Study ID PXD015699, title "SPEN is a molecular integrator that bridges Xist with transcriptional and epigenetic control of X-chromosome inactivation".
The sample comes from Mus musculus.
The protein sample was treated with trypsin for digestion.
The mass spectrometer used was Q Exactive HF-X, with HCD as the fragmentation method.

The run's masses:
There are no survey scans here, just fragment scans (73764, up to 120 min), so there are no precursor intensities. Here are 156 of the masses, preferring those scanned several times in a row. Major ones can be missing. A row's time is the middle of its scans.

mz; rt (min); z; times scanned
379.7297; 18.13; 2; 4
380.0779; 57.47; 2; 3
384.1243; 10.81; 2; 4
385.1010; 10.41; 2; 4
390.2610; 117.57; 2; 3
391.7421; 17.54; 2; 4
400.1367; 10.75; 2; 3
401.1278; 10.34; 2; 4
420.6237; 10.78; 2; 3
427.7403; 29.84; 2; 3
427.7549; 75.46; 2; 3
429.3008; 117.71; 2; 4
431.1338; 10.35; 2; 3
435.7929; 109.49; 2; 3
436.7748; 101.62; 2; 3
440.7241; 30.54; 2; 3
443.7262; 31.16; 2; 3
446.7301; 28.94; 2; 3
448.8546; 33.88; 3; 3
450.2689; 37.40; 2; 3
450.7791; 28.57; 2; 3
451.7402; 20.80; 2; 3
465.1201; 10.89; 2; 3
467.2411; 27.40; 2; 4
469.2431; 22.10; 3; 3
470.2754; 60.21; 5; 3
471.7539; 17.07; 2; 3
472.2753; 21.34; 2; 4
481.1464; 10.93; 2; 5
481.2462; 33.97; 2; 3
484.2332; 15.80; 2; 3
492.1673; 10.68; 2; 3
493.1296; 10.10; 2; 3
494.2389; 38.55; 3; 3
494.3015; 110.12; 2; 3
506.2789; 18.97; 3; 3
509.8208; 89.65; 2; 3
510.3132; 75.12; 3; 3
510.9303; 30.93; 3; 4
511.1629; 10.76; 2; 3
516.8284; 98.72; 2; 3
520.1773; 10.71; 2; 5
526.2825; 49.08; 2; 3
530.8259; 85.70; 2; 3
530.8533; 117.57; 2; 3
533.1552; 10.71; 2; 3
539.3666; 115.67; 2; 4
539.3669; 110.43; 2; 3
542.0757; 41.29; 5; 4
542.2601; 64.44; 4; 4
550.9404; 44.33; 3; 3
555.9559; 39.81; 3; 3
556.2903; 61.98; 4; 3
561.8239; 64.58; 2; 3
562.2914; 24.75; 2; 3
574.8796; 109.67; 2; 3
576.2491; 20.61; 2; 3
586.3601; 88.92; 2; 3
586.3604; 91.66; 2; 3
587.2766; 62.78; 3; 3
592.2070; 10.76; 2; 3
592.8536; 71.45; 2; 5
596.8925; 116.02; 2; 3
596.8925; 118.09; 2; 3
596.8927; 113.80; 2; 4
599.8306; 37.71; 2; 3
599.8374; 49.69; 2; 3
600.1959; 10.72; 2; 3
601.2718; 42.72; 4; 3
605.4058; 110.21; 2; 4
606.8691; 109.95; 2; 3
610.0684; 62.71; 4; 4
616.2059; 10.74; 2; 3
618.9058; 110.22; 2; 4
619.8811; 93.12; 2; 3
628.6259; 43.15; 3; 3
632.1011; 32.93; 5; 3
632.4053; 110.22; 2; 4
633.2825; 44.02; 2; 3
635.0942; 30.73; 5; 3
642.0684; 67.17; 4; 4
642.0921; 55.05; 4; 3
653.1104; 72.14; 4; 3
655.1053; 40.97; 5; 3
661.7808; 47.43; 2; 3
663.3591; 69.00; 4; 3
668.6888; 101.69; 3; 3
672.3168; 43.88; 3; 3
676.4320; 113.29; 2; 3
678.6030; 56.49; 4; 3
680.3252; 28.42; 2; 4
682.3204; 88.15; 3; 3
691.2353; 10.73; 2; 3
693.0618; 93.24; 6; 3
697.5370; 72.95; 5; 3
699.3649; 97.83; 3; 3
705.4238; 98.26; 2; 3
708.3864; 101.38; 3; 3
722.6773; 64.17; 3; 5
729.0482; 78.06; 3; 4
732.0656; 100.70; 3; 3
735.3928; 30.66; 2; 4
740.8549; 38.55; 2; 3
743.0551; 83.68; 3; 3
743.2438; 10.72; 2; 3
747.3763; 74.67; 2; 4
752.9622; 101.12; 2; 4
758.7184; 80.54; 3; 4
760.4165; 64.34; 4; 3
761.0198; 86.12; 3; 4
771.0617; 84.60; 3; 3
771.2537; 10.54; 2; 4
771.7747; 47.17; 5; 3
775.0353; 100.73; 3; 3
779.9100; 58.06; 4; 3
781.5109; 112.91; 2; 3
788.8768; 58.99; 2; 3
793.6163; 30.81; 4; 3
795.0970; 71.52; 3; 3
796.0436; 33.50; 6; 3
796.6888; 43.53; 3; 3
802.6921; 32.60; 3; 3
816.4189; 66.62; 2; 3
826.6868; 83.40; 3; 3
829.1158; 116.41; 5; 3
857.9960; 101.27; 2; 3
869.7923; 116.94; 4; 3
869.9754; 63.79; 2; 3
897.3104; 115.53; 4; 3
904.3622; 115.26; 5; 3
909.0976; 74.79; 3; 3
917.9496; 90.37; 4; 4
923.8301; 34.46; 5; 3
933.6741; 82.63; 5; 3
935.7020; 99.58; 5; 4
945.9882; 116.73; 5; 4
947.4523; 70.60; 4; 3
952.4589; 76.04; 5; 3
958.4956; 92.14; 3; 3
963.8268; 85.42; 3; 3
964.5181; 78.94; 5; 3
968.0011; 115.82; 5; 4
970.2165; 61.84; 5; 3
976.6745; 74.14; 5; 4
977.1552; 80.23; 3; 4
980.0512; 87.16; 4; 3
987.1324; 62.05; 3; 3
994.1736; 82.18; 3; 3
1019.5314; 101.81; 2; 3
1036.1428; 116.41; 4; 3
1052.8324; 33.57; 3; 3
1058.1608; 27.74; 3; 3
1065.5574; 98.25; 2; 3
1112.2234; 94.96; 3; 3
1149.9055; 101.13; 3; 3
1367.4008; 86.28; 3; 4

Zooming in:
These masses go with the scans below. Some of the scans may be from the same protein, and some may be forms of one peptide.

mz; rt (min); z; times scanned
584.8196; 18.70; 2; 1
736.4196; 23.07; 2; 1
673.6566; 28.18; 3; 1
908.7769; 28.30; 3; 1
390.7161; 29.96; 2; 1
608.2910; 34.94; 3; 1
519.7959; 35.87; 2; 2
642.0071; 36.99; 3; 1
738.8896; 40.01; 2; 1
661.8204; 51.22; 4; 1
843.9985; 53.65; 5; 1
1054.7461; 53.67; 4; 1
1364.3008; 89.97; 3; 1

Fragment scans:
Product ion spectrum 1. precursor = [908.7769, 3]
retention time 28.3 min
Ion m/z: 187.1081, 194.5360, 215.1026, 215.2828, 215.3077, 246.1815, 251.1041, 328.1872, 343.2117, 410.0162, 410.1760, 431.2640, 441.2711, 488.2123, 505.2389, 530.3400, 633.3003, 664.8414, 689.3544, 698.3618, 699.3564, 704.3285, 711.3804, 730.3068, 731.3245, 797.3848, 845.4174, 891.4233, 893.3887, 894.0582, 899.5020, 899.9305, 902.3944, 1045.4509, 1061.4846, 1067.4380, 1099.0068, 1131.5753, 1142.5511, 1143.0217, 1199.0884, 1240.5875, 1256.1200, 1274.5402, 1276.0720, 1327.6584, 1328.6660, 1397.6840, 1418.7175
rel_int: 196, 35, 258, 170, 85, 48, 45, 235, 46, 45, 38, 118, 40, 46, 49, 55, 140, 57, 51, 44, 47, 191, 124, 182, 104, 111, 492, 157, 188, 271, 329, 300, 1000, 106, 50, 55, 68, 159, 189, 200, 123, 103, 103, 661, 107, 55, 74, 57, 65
Fragment ions: y2 (246.18) | y4 (431.26) | y8 (899.50) | y12 (1327.66) | y14^2+ (797.38) | y20^2+ (1099.01) | y21^2+ (1142.55) | y22^2+ (1199.09) | b2 (215.10) | b3 (328.19) | b4 (441.27) | b11 (1131.58) | b13 (1397.68) | a2 (187.11) | y12 isotope (1328.67)
First choice: DVLLSSGSRTDEHGNQEPKQDANVK
Certainty: 90%
From: Zinc finger protein 281 (Znf281, Q99LI5)

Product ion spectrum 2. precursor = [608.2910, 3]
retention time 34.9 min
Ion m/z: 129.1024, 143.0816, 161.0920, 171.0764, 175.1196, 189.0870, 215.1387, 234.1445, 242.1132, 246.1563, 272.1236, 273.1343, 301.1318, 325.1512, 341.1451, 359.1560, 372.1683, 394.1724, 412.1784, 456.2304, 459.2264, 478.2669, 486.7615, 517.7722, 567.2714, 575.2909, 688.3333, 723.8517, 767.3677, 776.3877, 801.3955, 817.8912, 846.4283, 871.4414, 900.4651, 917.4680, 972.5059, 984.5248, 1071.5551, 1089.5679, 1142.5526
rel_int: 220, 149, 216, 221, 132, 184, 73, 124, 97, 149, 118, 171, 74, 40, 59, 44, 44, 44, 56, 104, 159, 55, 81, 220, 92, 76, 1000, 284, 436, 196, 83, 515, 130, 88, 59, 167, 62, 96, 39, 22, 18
Fragment ions: y1 (175.12) | y8^2+ (517.77) | y9^2+ (575.29) | y11^2+ (688.33) | y12^2+ (723.85) | y13^2+ (767.37) | y14^2+ (817.89) | b2 (189.09) | b2-H2O (171.08) | b3-H2O (272.12) | b4-H2O (359.16) | a2 (161.09)
First choice: STTSAPEDEISNRYPR
Certainty: 90%
From: PRKC apoptosis WT1 regulator protein (Pawr, Q925B0)

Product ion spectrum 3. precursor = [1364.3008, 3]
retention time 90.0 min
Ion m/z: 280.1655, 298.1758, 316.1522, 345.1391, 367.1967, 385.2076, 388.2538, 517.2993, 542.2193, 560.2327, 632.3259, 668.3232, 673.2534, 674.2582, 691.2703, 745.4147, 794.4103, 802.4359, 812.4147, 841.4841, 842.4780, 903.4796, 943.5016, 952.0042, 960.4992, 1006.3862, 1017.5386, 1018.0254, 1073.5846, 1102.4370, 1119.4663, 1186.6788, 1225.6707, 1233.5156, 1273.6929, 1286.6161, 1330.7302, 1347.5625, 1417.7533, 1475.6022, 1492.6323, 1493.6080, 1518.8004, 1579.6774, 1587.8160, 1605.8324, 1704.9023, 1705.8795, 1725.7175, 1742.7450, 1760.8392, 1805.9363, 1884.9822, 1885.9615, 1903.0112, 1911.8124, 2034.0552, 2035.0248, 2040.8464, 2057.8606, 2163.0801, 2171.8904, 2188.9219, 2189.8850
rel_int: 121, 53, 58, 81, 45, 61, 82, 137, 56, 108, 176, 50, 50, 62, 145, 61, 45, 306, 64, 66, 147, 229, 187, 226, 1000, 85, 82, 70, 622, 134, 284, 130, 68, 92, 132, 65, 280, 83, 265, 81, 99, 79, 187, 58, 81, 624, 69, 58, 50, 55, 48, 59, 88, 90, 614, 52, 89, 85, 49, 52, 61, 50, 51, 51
Fragment ions: y3 (388.25) | y4 (517.30) | y5 (632.33) | y6 (745.41) | y7 (802.44) | y8 (903.48) | y9 (960.50) | y10 (1073.58) | y11 (1186.68) | y12 (1273.69) | y13 (1330.73) | y14 (1417.75) | y15 (1518.80) | y16 (1605.83) | y17 (1704.90) | y18 (1805.94) | y19 (1903.01) | y19^2+ (952.00) | y20 (2034.06) | y20^2+ (1017.54) | y21 (2163.08) | b3 (345.14) | b5 (560.23) | b6 (691.27) | b9 (1006.39) | b10 (1119.47) | b11 (1233.52) | b13 (1492.63) | b14 (1579.68) | b15 (1742.75) | b18 (2057.86) | b19 (2188.92) | y16-H2O (1587.82) | y16-H2O^2+ (794.41) | y19-H2O (1884.98) | y19-NH3 (1885.96) | y19-NH3^2+ (943.50) | b5-H2O (542.22) | b6-H2O (673.25) | b6-NH3 (674.26) | b10-NH3 (1102.44) | b13-NH3 (1475.60) | b15-NH3 (1725.72) | b17-NH3 (1911.81) | b18-NH3 (2040.85) | b19-NH3 (2171.89) | int PTV-H2O (280.17) | int PTV (298.18) | int SVE (316.15) | int PTVS (385.21)
First choice: TNESQMSNNINMQSYSVEMPTVSTSGSIIGTGIDELQK
Certainty: 99%
From: Zinc finger protein 281 (Znf281, Q99LI5)

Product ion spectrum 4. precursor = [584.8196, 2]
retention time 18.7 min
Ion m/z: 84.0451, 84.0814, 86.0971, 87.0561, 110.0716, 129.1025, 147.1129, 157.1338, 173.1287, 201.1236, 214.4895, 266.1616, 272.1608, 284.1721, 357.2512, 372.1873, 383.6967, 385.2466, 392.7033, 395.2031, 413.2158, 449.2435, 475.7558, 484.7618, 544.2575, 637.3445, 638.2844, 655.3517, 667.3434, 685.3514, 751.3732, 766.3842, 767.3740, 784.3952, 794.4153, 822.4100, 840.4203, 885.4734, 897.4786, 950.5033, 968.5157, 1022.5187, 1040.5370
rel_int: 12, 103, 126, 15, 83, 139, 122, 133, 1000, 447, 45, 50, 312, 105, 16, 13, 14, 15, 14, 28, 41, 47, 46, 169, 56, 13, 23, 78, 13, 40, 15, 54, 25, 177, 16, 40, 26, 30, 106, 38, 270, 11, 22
Fragment ions: y1 (147.11) | y2 (284.17) | y3 (413.22) | y5 (655.35) | y6 (784.40) | y6^2+ (392.70) | y7 (897.48) | y7^2+ (449.24) | y8 (968.52) | y8^2+ (484.76) | b2 (201.12) | b3 (272.16) | b4 (385.25) | b8 (885.47) | b9 (1022.52) | y1-H2O (129.10) | y2-H2O (266.16) | y3-H2O (395.20) | y5-H2O (637.34) | y6-H2O (766.38) | y6-NH3 (767.37) | y6-H2O^2+ (383.70) | y8-H2O (950.50) | y8-H2O^2+ (475.76) | a2 (173.13) | a4 (357.25) | int ENK (372.19) | immonium E-H2O (84.05) | immonium K-NH3 (84.08) | immonium L/I (86.10) | immonium N (87.06) | immonium H (110.07)
First choice: SIAIENKEHK
Certainty: 99%
From: Zinc finger protein 281 (Znf281, Q99LI5)

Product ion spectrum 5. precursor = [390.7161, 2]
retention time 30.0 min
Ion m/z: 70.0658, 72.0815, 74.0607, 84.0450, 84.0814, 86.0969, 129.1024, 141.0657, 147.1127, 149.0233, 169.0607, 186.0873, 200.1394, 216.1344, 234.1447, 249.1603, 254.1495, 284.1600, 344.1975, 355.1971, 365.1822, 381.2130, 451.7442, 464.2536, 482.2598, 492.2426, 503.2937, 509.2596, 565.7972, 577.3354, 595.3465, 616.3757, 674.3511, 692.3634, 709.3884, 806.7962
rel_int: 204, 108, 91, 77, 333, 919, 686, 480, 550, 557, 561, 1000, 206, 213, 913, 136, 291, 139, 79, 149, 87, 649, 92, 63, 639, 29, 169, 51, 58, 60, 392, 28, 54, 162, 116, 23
Fragment ions: y1 (147.11) | y2 (234.14) | y3 (381.21) | y4 (482.26) | y5 (595.35) | y6 (709.39) | y6^2+ (355.20) | b2 (186.09) | y1-H2O (129.10) | y2-H2O (216.13) | y4-H2O (464.25) | y5-H2O (577.34) | y6-NH3 (692.36) | b2-NH3 (169.06) | immonium T (74.06) | immonium K-NH3 (84.08) | immonium L/I (86.10)
First choice: ANLTFSK
Certainty: 99%
From: UAP56-interacting factor (Fyttd1, Q91Z49)

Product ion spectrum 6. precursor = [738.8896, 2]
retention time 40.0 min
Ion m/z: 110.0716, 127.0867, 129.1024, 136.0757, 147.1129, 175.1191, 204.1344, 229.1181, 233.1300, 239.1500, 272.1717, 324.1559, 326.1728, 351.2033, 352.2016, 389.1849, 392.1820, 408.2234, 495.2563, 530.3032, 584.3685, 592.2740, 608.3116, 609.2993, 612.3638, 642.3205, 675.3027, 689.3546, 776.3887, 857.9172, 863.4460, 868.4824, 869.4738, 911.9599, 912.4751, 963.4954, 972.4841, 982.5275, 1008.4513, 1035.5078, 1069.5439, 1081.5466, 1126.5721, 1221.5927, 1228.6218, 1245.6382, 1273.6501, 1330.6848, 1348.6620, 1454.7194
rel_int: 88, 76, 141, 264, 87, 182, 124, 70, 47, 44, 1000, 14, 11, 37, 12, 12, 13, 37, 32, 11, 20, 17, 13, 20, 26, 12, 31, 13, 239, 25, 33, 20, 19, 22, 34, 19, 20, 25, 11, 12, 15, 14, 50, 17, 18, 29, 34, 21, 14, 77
Fragment ions: y1 (147.11) | y2 (204.13) | y3 (351.20) | y4 (408.22) | y5 (495.26) | y6 (609.30) | y10 (1035.51) | y11 (1221.59) | y12^2+ (689.35) | b5 (612.36) | b7 (868.48) | b8 (982.53) | b9 (1069.54) | b10 (1126.57) | b11 (1273.65) | b12 (1330.68) | y1-H2O (129.10) | y6-NH3 (592.27) | b2-NH3 (239.15) | a5 (584.37)
First choice: VRWGIQQNSGFGK
Certainty: 99%
From: UAP56-interacting factor (Fyttd1, Q91Z49)

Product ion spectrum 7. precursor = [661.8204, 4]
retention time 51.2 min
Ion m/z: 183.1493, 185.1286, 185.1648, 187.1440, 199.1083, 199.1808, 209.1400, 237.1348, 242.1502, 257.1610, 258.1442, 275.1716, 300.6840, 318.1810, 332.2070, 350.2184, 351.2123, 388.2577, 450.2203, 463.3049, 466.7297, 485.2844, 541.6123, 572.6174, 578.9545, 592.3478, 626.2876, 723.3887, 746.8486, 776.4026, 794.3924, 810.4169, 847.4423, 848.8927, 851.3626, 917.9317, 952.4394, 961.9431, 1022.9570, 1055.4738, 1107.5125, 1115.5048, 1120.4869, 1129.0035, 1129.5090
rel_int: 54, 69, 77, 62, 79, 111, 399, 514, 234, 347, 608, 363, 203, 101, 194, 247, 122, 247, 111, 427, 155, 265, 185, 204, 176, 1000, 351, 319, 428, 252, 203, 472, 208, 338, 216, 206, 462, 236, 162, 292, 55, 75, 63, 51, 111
Fragment ions: y2 (275.17) | y3 (388.26) | y5 (592.35) | y6 (723.39) | y7 (810.42) | y18^2+ (1022.96) | b2 (237.13) | b3 (350.22) | b4 (463.30) | b5^2+ (300.68) | b6^2+ (351.21) | b16^2+ (917.93) | b19^2+ (1055.47) | b20^2+ (1129.00) | y2-H2O (257.16) | y2-NH3 (258.14) | b3-H2O (332.21) | b17-H2O^2+ (952.44) | b20-NH3^2+ (1120.49) | a2 (209.14) | int IQ (242.15) | int GFI (318.18) | b20^2+ isotope (1129.51)
First choice: HVLIHTGE[Dehydrated]RP[Oxidation]FQCSQCSMGFIQK
Certainty: 50%
Not ruled out: HVLIHTGE[Dehydrated]RPFQCSQCSM[Oxidation]GFIQK (confidence 15%); HVLIHTGERPFQCS[Dehydrated]QCSM[Oxidation]GFIQK (confidence 15%)
From: Zinc finger protein 281 (Znf281, Q99LI5), if the peptide is right

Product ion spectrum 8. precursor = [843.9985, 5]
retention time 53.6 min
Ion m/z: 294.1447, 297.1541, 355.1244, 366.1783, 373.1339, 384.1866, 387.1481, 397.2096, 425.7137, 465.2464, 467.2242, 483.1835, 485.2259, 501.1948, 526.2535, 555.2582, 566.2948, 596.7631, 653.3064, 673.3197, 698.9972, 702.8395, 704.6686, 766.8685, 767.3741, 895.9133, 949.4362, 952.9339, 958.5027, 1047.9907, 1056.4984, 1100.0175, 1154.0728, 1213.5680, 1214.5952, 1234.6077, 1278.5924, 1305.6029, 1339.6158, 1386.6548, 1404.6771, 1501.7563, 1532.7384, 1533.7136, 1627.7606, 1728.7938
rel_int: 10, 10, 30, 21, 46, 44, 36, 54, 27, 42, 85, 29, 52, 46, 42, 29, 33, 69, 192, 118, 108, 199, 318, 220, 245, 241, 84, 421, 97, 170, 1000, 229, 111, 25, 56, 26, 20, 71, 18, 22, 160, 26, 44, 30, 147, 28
Fragment ions: y3 (397.21) | y4 (526.25) | y10 (1214.60) | y14 (1627.76) | y15 (1728.79) | y19^2+ (1056.50) | y19^3+ (704.67) | y20^2+ (1100.02) | y22^2+ (1213.57) | b4 (465.25) | b5 (566.29) | b11^2+ (596.76) | b12 (1305.60) | b12^2+ (653.31) | b13 (1404.68) | b13^2+ (702.84) | b14 (1532.74) | b14^2+ (766.87) | b16^2+ (895.91) | b17^2+ (952.93) | b18^3+ (673.32) | y19-NH3^2+ (1047.99) | b13-H2O (1386.65) | int EEN-H2O (355.12) | int DLH (366.18) | int EEN (373.13) | int PGTQ (384.19) | int QEE (387.15) | int DLHT (467.22) | int EHSE (483.18) | int QEEN (501.19) | b14^2+ isotope (767.37)
First choice: VDLHTSGEHSELVQEENLSPGTQTPSNDKTSMLQEYSK
Certainty: 90%
From: Zinc finger protein 281 (Znf281, Q99LI5)

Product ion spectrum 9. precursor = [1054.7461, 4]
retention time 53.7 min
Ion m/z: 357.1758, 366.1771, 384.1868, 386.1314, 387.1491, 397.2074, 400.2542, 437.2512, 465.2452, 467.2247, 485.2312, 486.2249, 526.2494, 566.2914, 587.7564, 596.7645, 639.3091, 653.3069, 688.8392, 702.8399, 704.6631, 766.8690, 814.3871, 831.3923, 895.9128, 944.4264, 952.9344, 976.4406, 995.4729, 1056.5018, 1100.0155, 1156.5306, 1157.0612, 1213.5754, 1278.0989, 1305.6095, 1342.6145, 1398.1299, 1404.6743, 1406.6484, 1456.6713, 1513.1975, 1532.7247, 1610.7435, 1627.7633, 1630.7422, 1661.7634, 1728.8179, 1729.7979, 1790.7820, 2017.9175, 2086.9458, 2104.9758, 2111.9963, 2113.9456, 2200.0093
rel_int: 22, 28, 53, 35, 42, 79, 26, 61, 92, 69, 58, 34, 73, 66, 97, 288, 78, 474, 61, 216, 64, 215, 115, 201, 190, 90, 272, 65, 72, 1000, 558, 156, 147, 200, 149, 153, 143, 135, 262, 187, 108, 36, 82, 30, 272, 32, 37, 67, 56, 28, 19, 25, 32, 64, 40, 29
Same neutral mass as scan 8, in a different charge state and at about the same time. The peaks in common include scan 8's y3, y4, y14, y15, y19^2+, y19^3+, y20^2+ and y22^2+.
Fragment ions: y3 (397.21) | y4 (526.25) | y14 (1627.76) | y14^2+ (814.39) | y15 (1728.82) | y19 (2112.00) | y19^2+ (1056.50) | y19^3+ (704.66) | y20^2+ (1100.02) | y22^2+ (1213.58) | y23^2+ (1278.10) | y24^2+ (1342.61) | y25^2+ (1406.65) | b4 (465.25) | b5 (566.29) | b9 (976.44) | b11^2+ (596.76) | b12 (1305.61) | b12^2+ (653.31) | b13 (1404.67) | b13^2+ (702.84) | b14 (1532.72) | b14^2+ (766.87) | b15 (1661.76) | b15^2+ (831.39) | b16^2+ (895.91) | b17^2+ (952.93) | b19 (2104.98) | y14-NH3 (1610.74) | y25-NH3^2+ (1398.13) | b11-H2O^2+ (587.76) | b17-NH3^2+ (944.43) | a4 (437.25) | int VQE (357.18) | int DLH (366.18) | int PGTQ (384.19) | int QEE (387.15) | int DLHT (467.22) | int PGTQT (485.23)
First choice: VDLHTSGEHSELVQEENLSPGTQTPSNDKTSMLQEYSK
Certainty: 90%
From: Zinc finger protein 281 (Znf281, Q99LI5)

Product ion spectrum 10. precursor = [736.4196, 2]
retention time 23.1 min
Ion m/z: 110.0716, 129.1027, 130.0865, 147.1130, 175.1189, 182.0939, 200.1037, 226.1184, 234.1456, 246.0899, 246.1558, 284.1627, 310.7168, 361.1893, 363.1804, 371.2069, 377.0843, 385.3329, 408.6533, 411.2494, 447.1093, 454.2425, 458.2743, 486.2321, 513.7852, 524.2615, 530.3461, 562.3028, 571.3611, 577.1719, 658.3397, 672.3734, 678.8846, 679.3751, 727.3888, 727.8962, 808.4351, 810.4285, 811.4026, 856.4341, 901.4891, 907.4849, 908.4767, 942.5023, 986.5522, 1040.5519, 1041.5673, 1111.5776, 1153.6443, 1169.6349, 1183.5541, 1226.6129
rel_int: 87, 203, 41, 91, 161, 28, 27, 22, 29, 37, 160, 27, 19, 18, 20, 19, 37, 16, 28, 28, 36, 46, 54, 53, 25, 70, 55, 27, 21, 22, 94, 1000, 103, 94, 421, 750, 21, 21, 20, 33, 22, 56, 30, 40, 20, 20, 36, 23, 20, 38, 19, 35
Fragment ions: y1 (147.11) | y4 (530.35) | y7 (901.49) | b5 (571.36) | b8 (942.50) | b9 (1041.57) | b10 (1169.63) | y1-H2O (129.10) | y1-NH3 (130.09) | y8-NH3 (1040.55) | y9-NH3 (1153.64) | b3-H2O (284.16) | parent-NH3^2+ (727.90)
First choice: TSLLRQNEVQRK
Certainty: 90%
From: UAP56-interacting factor (Fyttd1, Q91Z49)

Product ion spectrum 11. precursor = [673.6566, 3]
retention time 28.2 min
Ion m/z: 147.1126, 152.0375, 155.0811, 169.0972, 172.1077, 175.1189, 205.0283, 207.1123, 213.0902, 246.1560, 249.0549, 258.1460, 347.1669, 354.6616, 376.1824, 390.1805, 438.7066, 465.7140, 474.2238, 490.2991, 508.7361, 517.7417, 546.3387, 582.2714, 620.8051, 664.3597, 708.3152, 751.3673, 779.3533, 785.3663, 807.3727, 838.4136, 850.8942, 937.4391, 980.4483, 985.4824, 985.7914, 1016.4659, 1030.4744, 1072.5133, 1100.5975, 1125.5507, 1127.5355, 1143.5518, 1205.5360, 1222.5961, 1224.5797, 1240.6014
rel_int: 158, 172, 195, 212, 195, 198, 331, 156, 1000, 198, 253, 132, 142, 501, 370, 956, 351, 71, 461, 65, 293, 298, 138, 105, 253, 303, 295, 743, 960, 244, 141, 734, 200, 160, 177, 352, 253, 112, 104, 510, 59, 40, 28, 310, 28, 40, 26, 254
Fragment ions: y1 (147.11) | y8 (838.41) | y9 (985.48) | y10 (1072.51) | y11 (1143.55) | y12 (1240.60) | y12^2+ (620.81) | b6 (708.32) | b6^2+ (354.66) | b7 (779.35) | b7^2+ (390.18) | b8^2+ (438.71) | b9^2+ (474.22) | b10^2+ (517.74) | y2-H2O (258.15) | y11-H2O (1125.55) | y12-H2O (1222.60) | b9-NH3^2+ (465.71) | b10-H2O (1016.47) | b10-H2O^2+ (508.74) | b11-H2O^2+ (582.27) | int AP (169.10)
First choice: HNRDANAPASFSSSSTLEK
Certainty: 90%
From: PRKC apoptosis WT1 regulator protein (Pawr, Q925B0)

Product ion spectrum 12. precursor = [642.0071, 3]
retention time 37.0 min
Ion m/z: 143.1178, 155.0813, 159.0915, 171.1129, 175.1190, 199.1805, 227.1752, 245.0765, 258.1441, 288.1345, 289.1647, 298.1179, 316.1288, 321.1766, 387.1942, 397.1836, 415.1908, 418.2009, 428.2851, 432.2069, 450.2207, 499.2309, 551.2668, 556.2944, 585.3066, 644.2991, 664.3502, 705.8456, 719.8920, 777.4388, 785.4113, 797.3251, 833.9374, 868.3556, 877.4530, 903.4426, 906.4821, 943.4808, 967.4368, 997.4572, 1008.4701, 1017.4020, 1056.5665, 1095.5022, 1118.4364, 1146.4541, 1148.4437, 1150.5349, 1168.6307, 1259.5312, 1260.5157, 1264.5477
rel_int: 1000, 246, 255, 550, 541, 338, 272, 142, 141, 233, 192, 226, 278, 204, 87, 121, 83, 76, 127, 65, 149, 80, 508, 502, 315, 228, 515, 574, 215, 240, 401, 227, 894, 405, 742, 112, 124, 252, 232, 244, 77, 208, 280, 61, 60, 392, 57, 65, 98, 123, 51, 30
Fragment ions: y1 (175.12) | y10 (1168.63) | y12^2+ (719.89) | y13^2+ (785.41) | y14^2+ (833.94) | y14^3+ (556.29) | y15^2+ (877.45) | y15^3+ (585.31) | b2 (171.11) | b3 (258.14) | a2 (143.12)
First choice: GISPMNRPPLSDKNIER
Certainty: 90%
From: UAP56-interacting factor (Fyttd1, Q91Z49)

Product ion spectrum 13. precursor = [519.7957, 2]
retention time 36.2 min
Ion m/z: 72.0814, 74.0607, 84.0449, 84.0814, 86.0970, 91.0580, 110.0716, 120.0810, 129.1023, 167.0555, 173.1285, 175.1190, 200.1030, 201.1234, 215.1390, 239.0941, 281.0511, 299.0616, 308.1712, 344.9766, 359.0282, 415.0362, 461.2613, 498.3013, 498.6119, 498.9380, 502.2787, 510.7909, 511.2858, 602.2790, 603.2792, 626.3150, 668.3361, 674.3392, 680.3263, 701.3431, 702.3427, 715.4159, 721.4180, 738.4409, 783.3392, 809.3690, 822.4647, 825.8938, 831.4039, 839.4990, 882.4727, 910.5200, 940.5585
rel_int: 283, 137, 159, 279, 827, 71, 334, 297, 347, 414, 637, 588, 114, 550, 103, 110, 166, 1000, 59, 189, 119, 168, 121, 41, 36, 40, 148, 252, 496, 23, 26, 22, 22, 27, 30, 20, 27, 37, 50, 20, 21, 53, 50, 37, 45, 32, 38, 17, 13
Fragment ions: y1 (175.12) | y5 (738.44) | y7 (910.52) | b2 (200.10) | y3-NH3 (461.26) | y5-NH3 (721.42) | y6-NH3 (822.46) | parent-H2O^2+ (510.79) | parent-NH3^2+ (511.29) | immonium T (74.06) | immonium Q-NH3 (84.04) | immonium L/I (86.10) | immonium F (120.08)
First choice: QATFLFRR
Certainty: 95%
From: UAP56-interacting factor (Fyttd1, Q91Z49)

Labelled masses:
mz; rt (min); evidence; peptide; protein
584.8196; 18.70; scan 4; SIAIENKEHK; Znf281
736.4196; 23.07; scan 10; TSLLRQNEVQRK; Fyttd1
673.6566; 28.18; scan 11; HNRDANAPASFSSSSTLEK; Pawr
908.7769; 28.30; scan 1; DVLLSSGSRTDEHGNQEPKQDANVK; Znf281
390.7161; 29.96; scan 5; ANLTFSK; Fyttd1
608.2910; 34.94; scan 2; STTSAPEDEISNRYPR; Pawr
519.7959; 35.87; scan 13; QATFLFRR; Fyttd1
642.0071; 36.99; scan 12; GISPMNRPPLSDKNIER; Fyttd1
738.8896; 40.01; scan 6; VRWGIQQNSGFGK; Fyttd1
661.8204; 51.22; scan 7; HVLIHTGE[Dehydrated]RP[Oxidation]FQCSQCSMGFIQK (uncertain); Znf281, if the peptide is right
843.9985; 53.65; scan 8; VDLHTSGEHSELVQEENLSPGTQTPSNDKTSMLQEYSK; Znf281
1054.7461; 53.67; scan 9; VDLHTSGEHSELVQEENLSPGTQTPSNDKTSMLQEYSK; Znf281
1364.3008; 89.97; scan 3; TNESQMSNNINMQSYSVEMPTVSTSGSIIGTGIDELQK; Znf281

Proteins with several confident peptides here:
- Scans 1, 3, 4, 8 and 9: 4 peptides of Zinc finger protein 281 (Znf281, Q99LI5). These scans cover residues 193-217, 407-416, 420-457 and 630-667 of its 893 residues. Scan 7 may belong here too.
- Scans 2 and 11: 2 peptides of PRKC apoptosis WT1 regulator protein (Pawr, Q925B0). These scans cover residues 221-236 and 245-263 of its 333 residues.
- Scans 5, 6, 10, 12 and 13: 5 peptides of UAP56-interacting factor (Fyttd1, Q91Z49). These scans cover residues 69-81, 115-131, 140-151, 187-194 and 302-308 of its 317 residues.